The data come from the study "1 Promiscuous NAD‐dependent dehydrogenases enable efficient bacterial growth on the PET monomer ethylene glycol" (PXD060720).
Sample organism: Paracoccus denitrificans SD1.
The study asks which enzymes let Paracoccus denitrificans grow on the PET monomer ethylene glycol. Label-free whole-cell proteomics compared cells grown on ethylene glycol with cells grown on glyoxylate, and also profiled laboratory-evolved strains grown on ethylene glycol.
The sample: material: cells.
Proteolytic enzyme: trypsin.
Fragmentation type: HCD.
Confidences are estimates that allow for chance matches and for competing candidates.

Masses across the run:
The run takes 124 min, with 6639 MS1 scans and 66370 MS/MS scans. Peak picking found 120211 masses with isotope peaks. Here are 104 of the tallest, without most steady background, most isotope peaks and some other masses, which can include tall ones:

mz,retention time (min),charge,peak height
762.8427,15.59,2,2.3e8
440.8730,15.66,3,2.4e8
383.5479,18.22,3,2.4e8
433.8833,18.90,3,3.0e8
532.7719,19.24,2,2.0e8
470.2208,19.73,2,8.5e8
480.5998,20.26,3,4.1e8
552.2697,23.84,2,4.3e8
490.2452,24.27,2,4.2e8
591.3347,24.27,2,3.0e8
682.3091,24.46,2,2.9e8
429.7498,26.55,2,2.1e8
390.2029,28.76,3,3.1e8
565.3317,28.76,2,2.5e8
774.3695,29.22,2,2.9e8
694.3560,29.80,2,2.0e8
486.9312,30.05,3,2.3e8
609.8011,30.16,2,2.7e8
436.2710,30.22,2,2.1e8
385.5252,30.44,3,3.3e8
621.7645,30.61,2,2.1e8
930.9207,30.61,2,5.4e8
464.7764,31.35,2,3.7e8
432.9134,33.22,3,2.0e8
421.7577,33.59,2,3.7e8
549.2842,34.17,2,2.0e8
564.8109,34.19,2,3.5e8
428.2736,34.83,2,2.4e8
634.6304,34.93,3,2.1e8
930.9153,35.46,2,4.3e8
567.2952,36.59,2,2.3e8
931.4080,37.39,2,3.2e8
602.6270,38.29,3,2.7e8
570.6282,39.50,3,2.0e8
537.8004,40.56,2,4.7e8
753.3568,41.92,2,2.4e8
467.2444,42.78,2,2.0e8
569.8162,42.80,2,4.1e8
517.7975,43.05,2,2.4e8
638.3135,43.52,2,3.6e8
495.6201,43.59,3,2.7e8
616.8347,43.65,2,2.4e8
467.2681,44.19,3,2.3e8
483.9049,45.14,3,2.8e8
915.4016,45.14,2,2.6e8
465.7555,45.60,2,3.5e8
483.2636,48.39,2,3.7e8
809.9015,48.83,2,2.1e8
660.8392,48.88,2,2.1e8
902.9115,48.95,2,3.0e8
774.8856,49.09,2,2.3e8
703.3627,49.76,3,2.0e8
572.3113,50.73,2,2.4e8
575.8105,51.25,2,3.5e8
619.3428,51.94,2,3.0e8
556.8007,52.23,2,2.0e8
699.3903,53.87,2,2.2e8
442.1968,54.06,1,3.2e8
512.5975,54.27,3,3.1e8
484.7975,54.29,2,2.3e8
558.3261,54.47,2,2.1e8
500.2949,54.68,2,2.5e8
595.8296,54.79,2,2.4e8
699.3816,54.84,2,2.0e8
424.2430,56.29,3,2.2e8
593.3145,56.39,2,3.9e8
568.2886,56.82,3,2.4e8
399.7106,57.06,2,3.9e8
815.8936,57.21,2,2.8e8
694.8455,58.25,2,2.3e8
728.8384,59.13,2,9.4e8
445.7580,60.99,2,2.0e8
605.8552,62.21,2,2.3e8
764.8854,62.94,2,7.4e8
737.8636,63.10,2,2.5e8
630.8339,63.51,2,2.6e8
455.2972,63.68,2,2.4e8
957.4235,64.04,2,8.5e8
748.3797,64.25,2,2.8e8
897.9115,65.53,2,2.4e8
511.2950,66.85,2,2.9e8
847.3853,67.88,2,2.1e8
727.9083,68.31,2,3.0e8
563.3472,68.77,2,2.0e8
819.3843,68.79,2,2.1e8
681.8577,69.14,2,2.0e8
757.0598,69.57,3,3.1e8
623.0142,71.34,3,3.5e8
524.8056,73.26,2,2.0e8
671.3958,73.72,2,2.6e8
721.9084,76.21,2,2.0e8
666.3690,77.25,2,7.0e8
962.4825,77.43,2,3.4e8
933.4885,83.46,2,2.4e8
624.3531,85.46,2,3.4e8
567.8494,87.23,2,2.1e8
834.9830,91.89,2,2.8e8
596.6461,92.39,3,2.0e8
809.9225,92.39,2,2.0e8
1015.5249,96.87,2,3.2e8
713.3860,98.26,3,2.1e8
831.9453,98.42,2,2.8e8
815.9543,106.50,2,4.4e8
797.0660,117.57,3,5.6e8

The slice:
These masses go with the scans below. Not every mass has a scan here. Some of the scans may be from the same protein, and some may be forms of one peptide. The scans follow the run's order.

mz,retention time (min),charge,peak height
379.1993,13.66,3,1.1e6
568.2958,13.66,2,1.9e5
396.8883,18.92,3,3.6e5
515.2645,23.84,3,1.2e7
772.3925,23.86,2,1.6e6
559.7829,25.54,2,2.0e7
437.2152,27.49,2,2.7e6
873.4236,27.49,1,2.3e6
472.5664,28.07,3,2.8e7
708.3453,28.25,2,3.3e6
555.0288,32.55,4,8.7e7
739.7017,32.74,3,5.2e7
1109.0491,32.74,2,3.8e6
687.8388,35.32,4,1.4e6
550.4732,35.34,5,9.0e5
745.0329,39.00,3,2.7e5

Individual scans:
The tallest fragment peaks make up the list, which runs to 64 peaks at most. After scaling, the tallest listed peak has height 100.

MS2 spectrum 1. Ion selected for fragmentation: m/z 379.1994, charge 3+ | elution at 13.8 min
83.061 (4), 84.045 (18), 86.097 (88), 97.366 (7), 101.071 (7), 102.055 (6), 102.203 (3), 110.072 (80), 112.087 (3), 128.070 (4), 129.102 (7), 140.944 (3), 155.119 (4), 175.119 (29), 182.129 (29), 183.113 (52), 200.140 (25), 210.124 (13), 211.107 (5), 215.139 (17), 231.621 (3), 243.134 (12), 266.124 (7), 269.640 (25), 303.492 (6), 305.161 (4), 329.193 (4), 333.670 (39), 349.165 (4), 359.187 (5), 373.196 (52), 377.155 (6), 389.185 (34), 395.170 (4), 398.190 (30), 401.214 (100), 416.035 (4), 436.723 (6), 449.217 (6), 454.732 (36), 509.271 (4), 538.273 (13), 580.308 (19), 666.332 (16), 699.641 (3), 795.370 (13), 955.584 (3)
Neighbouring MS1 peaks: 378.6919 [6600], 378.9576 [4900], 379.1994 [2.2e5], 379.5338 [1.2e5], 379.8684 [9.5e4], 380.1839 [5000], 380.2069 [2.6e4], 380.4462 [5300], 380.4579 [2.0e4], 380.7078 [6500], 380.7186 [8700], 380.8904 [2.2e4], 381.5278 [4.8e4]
Identified fragments:
ion	m/z
y1	175.119
y3	401.214
y4	538.273
y4++	269.640
y5++	305.161
y6	666.332
y6++	333.670
y7	795.370
y7++	398.190
y8++	454.732
y8+++	303.492
y7-H2O++	389.185
b2-H2O	210.124
b2-NH3	211.107
b5-H2O	509.271
b6-H2O	580.308
b7-H2O++	359.187
a1	101.071
a2	200.140
prec-H2O+++	373.196
internal LE-CO	215.139
internal LE	243.134
internal GAH	266.124
internal EGAH	395.170
immonium E-H2O	84.045
immonium L/I	86.097
immonium E	102.055
immonium H	110.072
immonium R-NH3	112.087
Top candidate: QVLEGAHPER [99%]
Protein: Large ribosomal subunit protein uL13 (rplM, A1B6A9)

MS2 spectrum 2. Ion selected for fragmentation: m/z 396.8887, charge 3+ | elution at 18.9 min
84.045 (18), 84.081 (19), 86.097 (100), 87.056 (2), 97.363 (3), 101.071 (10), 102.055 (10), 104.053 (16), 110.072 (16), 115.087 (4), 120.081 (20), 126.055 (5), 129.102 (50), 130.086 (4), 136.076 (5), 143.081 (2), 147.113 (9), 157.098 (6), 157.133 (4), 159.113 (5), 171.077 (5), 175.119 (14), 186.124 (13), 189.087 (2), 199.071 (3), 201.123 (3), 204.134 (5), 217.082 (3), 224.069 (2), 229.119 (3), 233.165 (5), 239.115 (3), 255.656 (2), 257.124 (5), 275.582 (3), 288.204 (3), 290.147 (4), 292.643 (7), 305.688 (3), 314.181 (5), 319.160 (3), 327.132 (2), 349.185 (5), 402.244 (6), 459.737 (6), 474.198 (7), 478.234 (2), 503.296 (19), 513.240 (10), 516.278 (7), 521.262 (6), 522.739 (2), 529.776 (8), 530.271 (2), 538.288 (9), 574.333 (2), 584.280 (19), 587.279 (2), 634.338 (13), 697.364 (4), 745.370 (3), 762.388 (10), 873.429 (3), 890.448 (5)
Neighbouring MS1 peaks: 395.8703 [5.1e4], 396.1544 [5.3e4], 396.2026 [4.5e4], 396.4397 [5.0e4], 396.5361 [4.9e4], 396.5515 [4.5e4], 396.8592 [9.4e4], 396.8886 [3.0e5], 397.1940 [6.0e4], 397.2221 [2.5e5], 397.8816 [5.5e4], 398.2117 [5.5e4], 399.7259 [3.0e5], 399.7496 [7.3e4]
Identified fragments:
ion	m/z
y1	175.119
y2	288.204
y3	402.244
y4	503.296
y5	634.338
y6	762.388
y7	890.448
y9++	538.288
y6-NH3	745.370
y7-NH3	873.429
y9-NH3++	529.776
internal GKQ	314.181
immonium Q-NH3	84.045
immonium K-NH3	84.081
immonium L/I	86.097
immonium N	87.056
immonium Q	101.071
immonium M	104.053
Top candidate: LGKQQMTNLR [99%]
Protein: Large ribosomal subunit protein uL13 (rplM, A1B6A9)
Likely also present: QSEFLAGHDGK, charge 3, m/z 396.86; its peaks: y1 147.113, y2 204.134, y3 319.160, y5 513.240, y6 584.280, y7 697.364

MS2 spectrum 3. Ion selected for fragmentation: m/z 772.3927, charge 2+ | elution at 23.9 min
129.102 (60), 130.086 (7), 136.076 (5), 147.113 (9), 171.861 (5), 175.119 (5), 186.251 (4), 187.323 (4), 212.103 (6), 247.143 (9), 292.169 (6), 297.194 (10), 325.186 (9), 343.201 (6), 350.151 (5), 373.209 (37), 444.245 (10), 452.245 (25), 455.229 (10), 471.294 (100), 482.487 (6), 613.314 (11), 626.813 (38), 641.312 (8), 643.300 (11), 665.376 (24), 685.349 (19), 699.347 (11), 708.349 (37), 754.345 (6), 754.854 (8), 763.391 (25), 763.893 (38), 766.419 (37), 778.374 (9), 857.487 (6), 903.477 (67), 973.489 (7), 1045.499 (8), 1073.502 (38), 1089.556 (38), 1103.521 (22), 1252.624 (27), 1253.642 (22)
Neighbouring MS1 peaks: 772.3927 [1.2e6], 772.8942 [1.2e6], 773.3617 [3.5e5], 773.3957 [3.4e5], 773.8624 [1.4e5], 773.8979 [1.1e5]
Identified fragments:
ion	m/z
y1	147.113
y5	471.294
y7	665.376
y8	766.419
y9	903.477
y9++	452.245
y10	1089.556
y11	1252.624
y11++	626.813
y12++	708.349
b2	292.169
b3	455.229
b4	641.312
b5	778.374
b8	1073.502
b12++	699.347
y1-H2O	129.102
y1-NH3	130.086
a4	613.314
a8	1045.499
prec-H2O++	763.391
prec-NH3++	763.893
internal PGG	212.103
internal PGGI	325.186
internal YW	350.151
immonium Y	136.076
Top candidate: KYYWHTGHPGGIK [99%]
Protein: Large ribosomal subunit protein uL13 (rplM, A1B6A9)

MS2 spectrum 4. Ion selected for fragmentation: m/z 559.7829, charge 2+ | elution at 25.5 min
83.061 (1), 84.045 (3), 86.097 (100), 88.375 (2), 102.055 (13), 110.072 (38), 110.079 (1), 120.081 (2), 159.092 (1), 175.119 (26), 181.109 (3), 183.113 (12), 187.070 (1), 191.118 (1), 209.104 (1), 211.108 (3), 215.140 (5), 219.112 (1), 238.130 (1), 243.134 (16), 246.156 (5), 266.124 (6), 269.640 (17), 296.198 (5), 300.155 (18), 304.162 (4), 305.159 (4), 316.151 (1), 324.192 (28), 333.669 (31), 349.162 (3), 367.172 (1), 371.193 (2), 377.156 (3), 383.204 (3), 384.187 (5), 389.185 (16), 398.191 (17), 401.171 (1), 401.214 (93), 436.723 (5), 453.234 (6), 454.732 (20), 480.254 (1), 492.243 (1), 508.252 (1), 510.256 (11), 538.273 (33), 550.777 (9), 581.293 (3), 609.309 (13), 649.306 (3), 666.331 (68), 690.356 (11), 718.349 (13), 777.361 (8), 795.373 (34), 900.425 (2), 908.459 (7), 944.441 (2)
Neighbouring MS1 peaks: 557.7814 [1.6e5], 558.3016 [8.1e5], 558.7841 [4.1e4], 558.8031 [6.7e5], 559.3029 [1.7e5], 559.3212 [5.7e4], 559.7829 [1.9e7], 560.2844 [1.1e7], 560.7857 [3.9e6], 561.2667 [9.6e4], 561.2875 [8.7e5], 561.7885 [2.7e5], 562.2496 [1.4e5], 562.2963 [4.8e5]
Against scan 1, the neutral mass is about 17.03 Da lighter. Shared peaks include scan 1's y3, y4, y5++, y6, y6++, y7, y7++ and y8++.
Identified fragments:
ion	m/z
y1	175.119
y2	304.162
y3	401.214
y4	538.273
y5	609.309
y5++	305.159
y6	666.331
y6++	333.669
y7	795.373
y7++	398.191
y8	908.459
y8++	454.732
b2	211.108
b3	324.192
b4	453.234
b5	510.256
b6	581.293
b7	718.349
b9	944.441
y3-H2O	383.204
y3-NH3	384.187
y6-NH3	649.306
y7-H2O	777.361
y7-H2O++	389.185
b5-H2O	492.243
a1	84.045
a2	183.113
a3	296.198
a7	690.356
prec-H2O++	550.777
internal AH-CO	181.109
internal EG	187.070
internal AH	209.104
internal LE-CO	215.140
internal LE	243.134
internal GAH	266.124
internal LEG	300.155
internal LEGA	371.193
immonium L/I	86.097
immonium E	102.055
immonium H	110.072
Top candidate: [Gln->pyro-Glu]-QVLEGAHPER [99%]
Protein: Large ribosomal subunit protein uL13 (rplM, A1B6A9)

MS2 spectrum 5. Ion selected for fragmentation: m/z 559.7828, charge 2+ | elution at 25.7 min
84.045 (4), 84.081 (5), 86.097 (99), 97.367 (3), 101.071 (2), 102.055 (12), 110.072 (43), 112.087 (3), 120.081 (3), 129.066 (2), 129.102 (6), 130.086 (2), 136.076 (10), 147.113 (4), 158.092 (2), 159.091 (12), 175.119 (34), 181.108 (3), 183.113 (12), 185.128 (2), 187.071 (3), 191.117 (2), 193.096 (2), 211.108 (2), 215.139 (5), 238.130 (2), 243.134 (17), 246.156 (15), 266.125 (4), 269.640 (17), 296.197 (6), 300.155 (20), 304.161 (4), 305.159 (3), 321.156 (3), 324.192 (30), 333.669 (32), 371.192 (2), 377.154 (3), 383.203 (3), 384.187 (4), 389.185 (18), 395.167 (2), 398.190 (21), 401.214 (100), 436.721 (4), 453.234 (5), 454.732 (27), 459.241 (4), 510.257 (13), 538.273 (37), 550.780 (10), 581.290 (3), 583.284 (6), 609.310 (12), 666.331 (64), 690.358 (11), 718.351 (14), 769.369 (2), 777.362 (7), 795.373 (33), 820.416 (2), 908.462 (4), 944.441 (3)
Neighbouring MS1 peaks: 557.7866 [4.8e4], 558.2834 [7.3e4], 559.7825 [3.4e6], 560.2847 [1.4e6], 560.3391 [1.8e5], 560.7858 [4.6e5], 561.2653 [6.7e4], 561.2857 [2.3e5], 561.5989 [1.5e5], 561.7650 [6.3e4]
Same precursor as scan 4 and at about the same time. Shared peaks include scan 4's y5, y5++, y6, y6++, y7, y7++, y8 and y8++.
Identified fragments:
ion	m/z
y1	175.119
y2	304.161
y3	401.214
y4	538.273
y5	609.310
y5++	305.159
y6	666.331
y6++	333.669
y7	795.373
y7++	398.190
y8	908.462
y8++	454.732
b2	211.108
b3	324.192
b4	453.234
b5	510.257
b6	581.290
b7	718.351
b9	944.441
y1-NH3	158.092
y3-H2O	383.203
y3-NH3	384.187
y7-H2O	777.362
y7-H2O++	389.185
b2-H2O	193.096
a1	84.045
a2	183.113
a3	296.197
a7	690.358
prec-H2O++	550.780
internal GA	129.066
internal EG	187.071
internal LE-CO	215.139
internal LE	243.134
internal GAH	266.125
internal LEG	300.155
internal LEGA	371.192
internal EGAH	395.167
immonium L/I	86.097
immonium Q	101.071
immonium E	102.055
immonium H	110.072
immonium R-NH3	112.087
Top candidate: [Gln->pyro-Glu]-QVLEGAHPER [99%]
Protein: Large ribosomal subunit protein uL13 (rplM, A1B6A9)

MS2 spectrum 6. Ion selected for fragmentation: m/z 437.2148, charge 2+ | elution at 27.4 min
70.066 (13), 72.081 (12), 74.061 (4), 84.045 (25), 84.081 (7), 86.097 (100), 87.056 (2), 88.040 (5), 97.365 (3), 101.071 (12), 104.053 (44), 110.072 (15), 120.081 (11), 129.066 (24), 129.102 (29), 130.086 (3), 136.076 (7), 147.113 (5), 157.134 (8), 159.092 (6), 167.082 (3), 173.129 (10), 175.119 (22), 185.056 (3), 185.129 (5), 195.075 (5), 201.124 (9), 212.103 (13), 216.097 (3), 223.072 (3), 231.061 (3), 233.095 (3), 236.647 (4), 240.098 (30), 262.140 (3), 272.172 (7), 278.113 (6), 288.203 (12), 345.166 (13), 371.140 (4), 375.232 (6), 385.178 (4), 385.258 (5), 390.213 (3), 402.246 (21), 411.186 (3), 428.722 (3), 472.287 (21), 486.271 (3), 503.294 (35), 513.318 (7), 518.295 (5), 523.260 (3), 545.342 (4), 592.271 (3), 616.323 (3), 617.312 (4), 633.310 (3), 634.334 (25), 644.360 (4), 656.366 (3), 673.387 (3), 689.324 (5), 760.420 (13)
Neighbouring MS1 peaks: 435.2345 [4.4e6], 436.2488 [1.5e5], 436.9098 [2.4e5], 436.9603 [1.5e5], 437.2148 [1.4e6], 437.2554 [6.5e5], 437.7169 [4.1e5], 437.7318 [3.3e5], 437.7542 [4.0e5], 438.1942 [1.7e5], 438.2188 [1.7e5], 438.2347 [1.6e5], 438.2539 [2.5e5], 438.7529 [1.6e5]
Compared with scan 2, the neutral mass is about 315.23 Da lighter. Shared peaks include scan 2's y1, y2, y3, y4 and y5.
Identified fragments:
ion	m/z
y1	175.119
y2	288.203
y3	402.246
y4	503.294
y5	634.334
b2	240.098
b3	371.140
y4-NH3	486.271
y5-H2O	616.323
y5-NH3	617.312
b2-NH3	223.072
a1	84.045
a2	212.103
internal TN	216.097
internal MT	233.095
immonium T	74.061
immonium L/I	86.097
immonium N	87.056
immonium Q	101.071
immonium M	104.053
Top candidate: [Gln->pyro-Glu]-QQMTNLR [99%]
Protein: Large ribosomal subunit protein uL13 (rplM, A1B6A9)

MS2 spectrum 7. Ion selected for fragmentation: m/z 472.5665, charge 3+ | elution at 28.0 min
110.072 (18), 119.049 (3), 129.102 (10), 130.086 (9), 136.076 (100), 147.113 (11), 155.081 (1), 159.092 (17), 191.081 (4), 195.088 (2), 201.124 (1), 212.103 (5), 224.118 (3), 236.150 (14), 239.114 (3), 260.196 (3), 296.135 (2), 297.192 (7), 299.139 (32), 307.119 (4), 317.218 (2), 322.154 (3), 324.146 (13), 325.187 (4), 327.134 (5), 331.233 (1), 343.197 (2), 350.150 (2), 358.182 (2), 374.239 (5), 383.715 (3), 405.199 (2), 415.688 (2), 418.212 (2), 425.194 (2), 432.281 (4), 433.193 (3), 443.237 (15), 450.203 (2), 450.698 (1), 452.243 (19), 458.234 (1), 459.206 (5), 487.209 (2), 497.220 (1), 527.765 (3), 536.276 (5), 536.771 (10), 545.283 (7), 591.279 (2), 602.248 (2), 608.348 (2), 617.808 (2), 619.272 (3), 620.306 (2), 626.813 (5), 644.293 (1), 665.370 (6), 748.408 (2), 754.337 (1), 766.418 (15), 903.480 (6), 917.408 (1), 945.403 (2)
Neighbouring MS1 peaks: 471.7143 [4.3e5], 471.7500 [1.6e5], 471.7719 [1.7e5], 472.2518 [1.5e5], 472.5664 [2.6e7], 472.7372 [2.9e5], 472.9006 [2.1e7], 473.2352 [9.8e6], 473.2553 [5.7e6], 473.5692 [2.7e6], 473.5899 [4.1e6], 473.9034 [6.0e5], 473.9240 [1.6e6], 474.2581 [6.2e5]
Compared with scan 3, the neutral mass is about 128.09 Da lighter. Shared peaks include that scan's y1, y7, y8, y9, y9++ and y11++. Shifted by that mass: scan 3's b3 to 327.134 (b2 here), b8 to 945.403 (b7 here).
Identified fragments:
ion	m/z
y1	147.113
y2	260.196
y3	317.218
y4	374.239
y5++	236.150
y6	608.348
y7	665.370
y8	766.418
y8++	383.715
y9	903.480
y9++	452.243
y10++	545.283
y11++	626.813
y11+++	418.212
b2	327.134
b7	945.403
y1-H2O	129.102
y1-NH3	130.086
y8-H2O	748.408
y9-H2O++	443.237
y10-H2O++	536.276
y10-NH3++	536.771
y11-H2O++	617.808
a2	299.139
a7	917.408
internal PG	155.081
internal GH	195.088
internal PGG	212.103
internal HT	239.114
internal HTG	296.135
internal YW-CO	322.154
internal WH	324.146
internal PGGI	325.187
internal YW	350.150
internal WHT	425.194
internal HTGH	433.193
internal YWH	487.209
immonium H	110.072
immonium Y	136.076
immonium W	159.092
Top candidate: YYWHTGHPGGIK [99%]
Protein: Large ribosomal subunit protein uL13 (rplM, A1B6A9)

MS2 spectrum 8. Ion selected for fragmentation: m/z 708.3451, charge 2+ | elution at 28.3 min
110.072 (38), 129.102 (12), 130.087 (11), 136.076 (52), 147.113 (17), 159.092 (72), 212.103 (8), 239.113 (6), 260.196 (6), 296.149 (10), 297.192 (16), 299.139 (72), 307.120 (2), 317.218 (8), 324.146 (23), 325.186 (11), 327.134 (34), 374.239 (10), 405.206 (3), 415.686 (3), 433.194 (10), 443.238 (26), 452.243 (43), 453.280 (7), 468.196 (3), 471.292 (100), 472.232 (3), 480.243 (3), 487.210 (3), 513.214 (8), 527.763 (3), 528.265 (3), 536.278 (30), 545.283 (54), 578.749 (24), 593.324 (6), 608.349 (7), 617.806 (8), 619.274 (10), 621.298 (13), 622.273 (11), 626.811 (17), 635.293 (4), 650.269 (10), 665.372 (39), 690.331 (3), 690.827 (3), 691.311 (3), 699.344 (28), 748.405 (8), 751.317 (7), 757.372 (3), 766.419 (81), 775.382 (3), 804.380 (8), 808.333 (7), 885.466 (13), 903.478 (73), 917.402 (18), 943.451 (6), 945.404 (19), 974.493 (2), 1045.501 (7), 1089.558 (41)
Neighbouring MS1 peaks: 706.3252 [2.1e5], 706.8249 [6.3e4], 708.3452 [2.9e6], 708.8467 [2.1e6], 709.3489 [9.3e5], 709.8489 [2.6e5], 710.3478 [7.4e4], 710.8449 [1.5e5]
Same neutral mass as scan 7, in a different charge state and at about the same time. The peaks in common include scan 7's y4, y6, y7, y8, y9, y9++, y10++ and y11++.
Identified fragments:
ion	m/z
y1	147.113
y2	260.196
y3	317.218
y4	374.239
y5	471.292
y6	608.349
y7	665.372
y8	766.419
y9	903.478
y9++	452.243
y10	1089.558
y10++	545.283
y11++	626.811
b2	327.134
b3	513.214
b4	650.269
b5	751.317
b6	808.333
b7	945.404
b10++	578.749
b11++	635.293
y1-H2O	129.102
y1-NH3	130.087
y8-H2O	748.405
y9-H2O	885.466
y9-H2O++	443.238
y10-H2O++	536.278
y11-H2O++	617.806
a2	299.139
a4	622.273
a7	917.402
prec-H2O++	699.344
internal PGG	212.103
internal HT	239.113
internal WH-CO	296.149
internal WH	324.146
internal PGGI	325.186
internal HTGH	433.194
internal YWH	487.210
immonium H	110.072
immonium Y	136.076
immonium W	159.092
Top candidate: YYWHTGHPGGIK [99%]
Protein: Large ribosomal subunit protein uL13 (rplM, A1B6A9)

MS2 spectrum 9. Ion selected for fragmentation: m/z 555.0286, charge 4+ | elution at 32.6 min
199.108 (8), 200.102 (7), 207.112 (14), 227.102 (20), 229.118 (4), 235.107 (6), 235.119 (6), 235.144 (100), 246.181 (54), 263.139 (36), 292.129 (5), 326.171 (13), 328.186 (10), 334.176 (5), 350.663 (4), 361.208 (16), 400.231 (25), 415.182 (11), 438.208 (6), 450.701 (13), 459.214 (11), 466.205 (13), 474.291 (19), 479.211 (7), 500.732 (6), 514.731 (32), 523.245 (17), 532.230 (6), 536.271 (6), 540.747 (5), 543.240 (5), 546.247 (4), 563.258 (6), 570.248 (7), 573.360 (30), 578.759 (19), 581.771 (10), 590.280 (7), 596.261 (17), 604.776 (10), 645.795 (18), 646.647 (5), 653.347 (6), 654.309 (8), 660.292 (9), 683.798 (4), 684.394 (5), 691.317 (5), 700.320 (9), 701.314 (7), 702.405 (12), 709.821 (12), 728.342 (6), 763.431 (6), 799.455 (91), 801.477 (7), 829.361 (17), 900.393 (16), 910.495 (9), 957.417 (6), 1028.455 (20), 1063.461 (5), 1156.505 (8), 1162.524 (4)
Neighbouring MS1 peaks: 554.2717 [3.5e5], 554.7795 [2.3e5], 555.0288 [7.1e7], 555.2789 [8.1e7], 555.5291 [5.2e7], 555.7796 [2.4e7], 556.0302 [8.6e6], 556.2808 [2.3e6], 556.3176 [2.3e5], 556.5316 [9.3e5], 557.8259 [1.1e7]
Identified fragments:
ion	m/z
y2	246.181
y3	361.208
y4	474.291
y5	573.360
y6	702.405
y7	799.455
y7++	400.231
b2	263.139
b3	334.176
b7	728.342
b10++	546.247
b11	1162.524
b11++	581.771
b12++	645.795
b13++	709.821
y6-H2O	684.394
y8-NH3	910.495
b13-NH3++	701.314
a2	235.144
internal PE-CO	199.108
internal AQ	200.102
internal YA-CO	207.112
internal PE	227.102
internal EV	229.118
internal YA	235.107
internal HP	235.119
internal YAG	292.129
internal PEV	326.171
internal VLD	328.186
internal HEAQ	466.205
internal PHEAQ	563.258
internal PEVLDV	653.347
internal PHEAQQ	691.317
Top candidate: VYAGAEHPHEAQQPEVLDVK [99%]
Protein: Large ribosomal subunit protein uL13 (rplM, A1B6A9)

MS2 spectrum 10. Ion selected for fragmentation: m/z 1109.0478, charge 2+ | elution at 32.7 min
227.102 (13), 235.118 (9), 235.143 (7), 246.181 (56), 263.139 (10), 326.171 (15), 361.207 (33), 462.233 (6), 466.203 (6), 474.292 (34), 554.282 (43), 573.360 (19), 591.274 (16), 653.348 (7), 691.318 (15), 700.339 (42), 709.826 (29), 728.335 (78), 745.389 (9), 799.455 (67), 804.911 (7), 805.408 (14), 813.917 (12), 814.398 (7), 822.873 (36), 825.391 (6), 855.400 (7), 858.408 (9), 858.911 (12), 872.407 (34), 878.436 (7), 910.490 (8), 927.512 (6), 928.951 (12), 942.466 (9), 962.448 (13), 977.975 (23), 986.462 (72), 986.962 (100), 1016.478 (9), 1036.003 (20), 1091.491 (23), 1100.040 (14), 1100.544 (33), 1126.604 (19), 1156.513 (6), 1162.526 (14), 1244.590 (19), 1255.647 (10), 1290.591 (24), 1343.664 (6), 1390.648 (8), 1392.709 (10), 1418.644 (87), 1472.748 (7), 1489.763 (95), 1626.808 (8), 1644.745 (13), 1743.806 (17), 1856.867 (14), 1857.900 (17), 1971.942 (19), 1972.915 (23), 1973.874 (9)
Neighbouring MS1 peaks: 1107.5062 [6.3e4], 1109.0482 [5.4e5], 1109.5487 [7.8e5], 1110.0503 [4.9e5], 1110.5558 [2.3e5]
Same neutral mass as scan 9, at another charge and at about the same time. Recurring here: scan 9's b7, b11, b13++, y2, y3, y4, y5 and y7.
Identified fragments:
ion	m/z
y2	246.181
y3	361.207
y4	474.292
y5	573.360
y7	799.455
y8	927.512
y10	1126.604
y11	1255.647
y12	1392.709
y13	1489.763
y13++	745.389
y14	1626.808
y14++	813.917
y15++	878.436
y17++	942.466
y18++	977.975
b2	263.139
b5	462.233
b6	591.274
b7	728.335
b8	825.391
b9	962.448
b10	1091.491
b11	1162.526
b12	1290.591
b13	1418.644
b13++	709.826
b15	1644.745
b15++	822.873
b16	1743.806
b16++	872.407
b17++	928.951
b18++	986.462
b19++	1036.003
y8-NH3	910.490
y13-NH3	1472.748
y14-H2O++	804.911
y14-NH3++	805.408
a2	235.143
a7	700.339
a13	1390.648
prec-H2O++	1100.040
prec-NH3++	1100.544
internal PE	227.102
internal HP	235.118
internal PEV	326.171
internal HEAQ	466.203
internal PEVLD	554.282
internal PEVLDV	653.348
internal PHEAQQ	691.318
b18++ isotope	986.962
Top candidate: VYAGAEHPHEAQQPEVLDVK [99%]
Protein: Large ribosomal subunit protein uL13 (rplM, A1B6A9)

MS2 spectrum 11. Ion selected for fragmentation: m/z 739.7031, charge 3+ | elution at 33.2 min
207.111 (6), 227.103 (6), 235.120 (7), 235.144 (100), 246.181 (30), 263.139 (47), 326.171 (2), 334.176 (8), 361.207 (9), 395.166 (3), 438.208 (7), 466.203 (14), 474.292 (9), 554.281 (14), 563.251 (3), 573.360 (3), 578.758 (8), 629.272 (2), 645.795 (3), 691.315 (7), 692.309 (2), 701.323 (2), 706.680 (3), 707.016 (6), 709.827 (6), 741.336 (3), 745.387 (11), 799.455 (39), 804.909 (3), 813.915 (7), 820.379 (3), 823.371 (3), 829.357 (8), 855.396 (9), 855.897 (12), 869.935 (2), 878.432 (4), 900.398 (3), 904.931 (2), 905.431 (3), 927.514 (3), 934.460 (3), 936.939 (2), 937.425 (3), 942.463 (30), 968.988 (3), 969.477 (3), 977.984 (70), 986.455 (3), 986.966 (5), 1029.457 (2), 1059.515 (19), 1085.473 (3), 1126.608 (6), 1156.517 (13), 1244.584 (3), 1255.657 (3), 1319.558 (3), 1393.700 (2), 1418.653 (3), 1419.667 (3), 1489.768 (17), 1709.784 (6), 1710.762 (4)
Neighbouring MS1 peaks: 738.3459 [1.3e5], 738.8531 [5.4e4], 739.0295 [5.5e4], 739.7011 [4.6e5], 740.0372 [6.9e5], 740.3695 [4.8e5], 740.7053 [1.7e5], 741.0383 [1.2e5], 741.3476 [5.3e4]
The same neutral mass as scan 9, in a different charge state. Shared peaks include that scan's b3, b12++, b13++, y2, y3, y4, y5 and y7.
Identified fragments:
ion	m/z
y2	246.181
y3	361.207
y4	474.292
y5	573.360
y7	799.455
y8	927.514
y10	1126.608
y11	1255.657
y13	1489.768
y13++	745.387
y14++	813.915
y15++	878.432
y17++	942.463
y18++	977.984
y19++	1059.515
y19+++	706.680
b2	263.139
b3	334.176
b12++	645.795
b13	1418.653
b13++	709.827
b18++	986.455
y14-H2O++	804.909
y18-NH3++	969.477
a2	235.144
internal PE	227.103
internal HP	235.120
internal PEV	326.171
internal GAEH	395.166
internal HEAQ	466.203
internal PEVLD	554.281
internal PHEAQQ	691.315
y19+++ isotope	707.016
b13 isotope	1419.667
Top candidate: VYAGAEHPHEAQQPEVLDVK [99%]
Protein: Large ribosomal subunit protein uL13 (rplM, A1B6A9)

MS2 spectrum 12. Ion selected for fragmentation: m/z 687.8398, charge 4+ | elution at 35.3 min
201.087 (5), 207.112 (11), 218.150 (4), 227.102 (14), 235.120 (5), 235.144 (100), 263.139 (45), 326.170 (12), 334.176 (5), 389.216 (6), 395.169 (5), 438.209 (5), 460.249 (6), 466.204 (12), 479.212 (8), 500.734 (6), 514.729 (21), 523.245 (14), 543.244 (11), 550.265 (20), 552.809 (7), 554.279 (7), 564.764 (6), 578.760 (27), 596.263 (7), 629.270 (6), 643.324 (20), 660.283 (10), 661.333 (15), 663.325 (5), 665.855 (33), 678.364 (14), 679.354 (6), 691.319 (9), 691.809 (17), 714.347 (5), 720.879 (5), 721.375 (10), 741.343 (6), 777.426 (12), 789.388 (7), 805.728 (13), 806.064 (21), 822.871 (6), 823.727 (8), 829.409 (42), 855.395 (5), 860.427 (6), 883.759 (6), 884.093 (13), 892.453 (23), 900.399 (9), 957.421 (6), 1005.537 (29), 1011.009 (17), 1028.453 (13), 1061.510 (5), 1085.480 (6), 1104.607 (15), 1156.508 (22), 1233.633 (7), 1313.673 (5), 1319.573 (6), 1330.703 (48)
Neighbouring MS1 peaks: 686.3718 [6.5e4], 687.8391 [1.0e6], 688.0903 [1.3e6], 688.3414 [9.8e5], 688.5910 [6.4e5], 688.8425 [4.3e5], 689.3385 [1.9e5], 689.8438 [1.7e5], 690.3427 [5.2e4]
Compared with scan 11, this peptide measures about 531.24 Da heavier. Recurring here: that scan's b2 and b3. Moved by the same mass: scan 11's y2 to 777.426 (y7 here), y3 to 892.453 (y8 here), y4 to 1005.537 (y9 here), y5 to 1104.607 (y10 here), y7 to 1330.703 (y12 here).
Identified fragments:
ion	m/z
y2	218.150
y5	550.265
y6	678.364
y7	777.426
y7++	389.216
y8	892.453
y9	1005.537
y10	1104.607
y10++	552.809
y12	1330.703
y12++	665.855
y18++	1011.009
y22+++	805.728
y23+++	829.409
y24+++	883.759
b2	263.139
b3	334.176
b15++	822.871
y6-NH3	661.333
y12-NH3	1313.673
y13-H2O++	720.879
y13-NH3++	721.375
a2	235.144
internal AE	201.087
internal PE	227.102
internal HP	235.120
internal PEV	326.170
internal GAEH	395.169
internal HEAQ	466.204
internal PEVLD	554.279
internal PHEAQQ	691.319
y22+++ isotope	806.064
y24+++ isotope	884.093
Top candidate: VYAGAEHPHEAQQPEVLDVKSMNAK [99%]
Protein: Large ribosomal subunit protein uL13 (rplM, A1B6A9)

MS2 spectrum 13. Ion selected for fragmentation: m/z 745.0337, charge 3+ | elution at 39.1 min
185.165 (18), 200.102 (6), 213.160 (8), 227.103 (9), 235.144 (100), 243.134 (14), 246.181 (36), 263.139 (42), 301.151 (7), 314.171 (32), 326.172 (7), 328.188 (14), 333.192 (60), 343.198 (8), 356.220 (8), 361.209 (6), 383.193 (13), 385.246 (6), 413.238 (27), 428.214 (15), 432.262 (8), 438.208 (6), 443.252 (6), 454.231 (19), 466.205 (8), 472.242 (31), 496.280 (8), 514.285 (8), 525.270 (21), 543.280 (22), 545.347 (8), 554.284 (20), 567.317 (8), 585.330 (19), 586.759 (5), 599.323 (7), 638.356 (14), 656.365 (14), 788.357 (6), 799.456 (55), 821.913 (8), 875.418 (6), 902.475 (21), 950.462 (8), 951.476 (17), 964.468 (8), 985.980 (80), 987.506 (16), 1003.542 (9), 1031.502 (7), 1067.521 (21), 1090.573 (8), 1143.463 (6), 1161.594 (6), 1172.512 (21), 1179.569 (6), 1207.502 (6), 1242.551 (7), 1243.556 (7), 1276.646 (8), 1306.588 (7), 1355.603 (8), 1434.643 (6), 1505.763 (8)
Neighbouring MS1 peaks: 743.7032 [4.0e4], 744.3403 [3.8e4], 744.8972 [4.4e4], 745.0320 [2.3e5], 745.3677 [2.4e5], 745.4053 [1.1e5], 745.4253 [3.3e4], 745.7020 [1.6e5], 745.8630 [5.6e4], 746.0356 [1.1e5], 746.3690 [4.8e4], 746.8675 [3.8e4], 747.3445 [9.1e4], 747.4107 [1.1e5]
Identified fragments:
ion	m/z
y2	246.181
y3	361.209
y7	799.456
y13	1505.763
y14++	821.913
y17++	950.462
y18++	985.980
y19++	1067.521
b2	263.139
b12	1306.588
b13	1434.643
y3-H2O	343.198
a2	235.144
internal AGA	200.102
internal PEV	326.172
internal VLD	328.188
internal QPEV	454.231
internal HEAQ	466.205
internal PEVLD	554.284
Top candidate: VYAGAEHP[Oxidation]HEAQQPEVLDVK [35%]; else none of these [65%]
Protein: Large ribosomal subunit protein uL13 (rplM, A1B6A9), if the peptide is right

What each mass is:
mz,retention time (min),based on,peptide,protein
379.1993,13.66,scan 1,QVLEGAHPER,rplM
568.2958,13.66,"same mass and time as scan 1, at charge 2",QVLEGAHPER,rplM
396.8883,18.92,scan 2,LGKQQMTNLR,rplM
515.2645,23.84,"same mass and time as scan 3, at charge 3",KYYWHTGHPGGIK,rplM
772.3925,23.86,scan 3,KYYWHTGHPGGIK,rplM
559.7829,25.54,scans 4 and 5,[Gln->pyro-Glu]-QVLEGAHPER,rplM
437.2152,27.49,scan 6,[Gln->pyro-Glu]-QQMTNLR,rplM
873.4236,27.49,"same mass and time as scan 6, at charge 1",[Gln->pyro-Glu]-QQMTNLR,rplM
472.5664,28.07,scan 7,YYWHTGHPGGIK,rplM
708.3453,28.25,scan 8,YYWHTGHPGGIK,rplM
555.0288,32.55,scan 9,VYAGAEHPHEAQQPEVLDVK,rplM
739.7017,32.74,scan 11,VYAGAEHPHEAQQPEVLDVK,rplM
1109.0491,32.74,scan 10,VYAGAEHPHEAQQPEVLDVK,rplM
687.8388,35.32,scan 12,VYAGAEHPHEAQQPEVLDVKSMNAK,rplM
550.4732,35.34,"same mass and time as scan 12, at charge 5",VYAGAEHPHEAQQPEVLDVKSMNAK,rplM
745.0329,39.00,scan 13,VYAGAEHP[Oxidation]HEAQQPEVLDVK (only a guess),"rplM, if the peptide is right"

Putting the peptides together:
- Scans 1, 2, 3, 4, 5, 6, 7, 8, 9, 10, 11 and 12: 7 peptides of Large ribosomal subunit protein uL13 (rplM, A1B6A9). These scans cover residues 73-85, 91-100 and 115-149 of its 154 residues. Scan 13 may belong here too.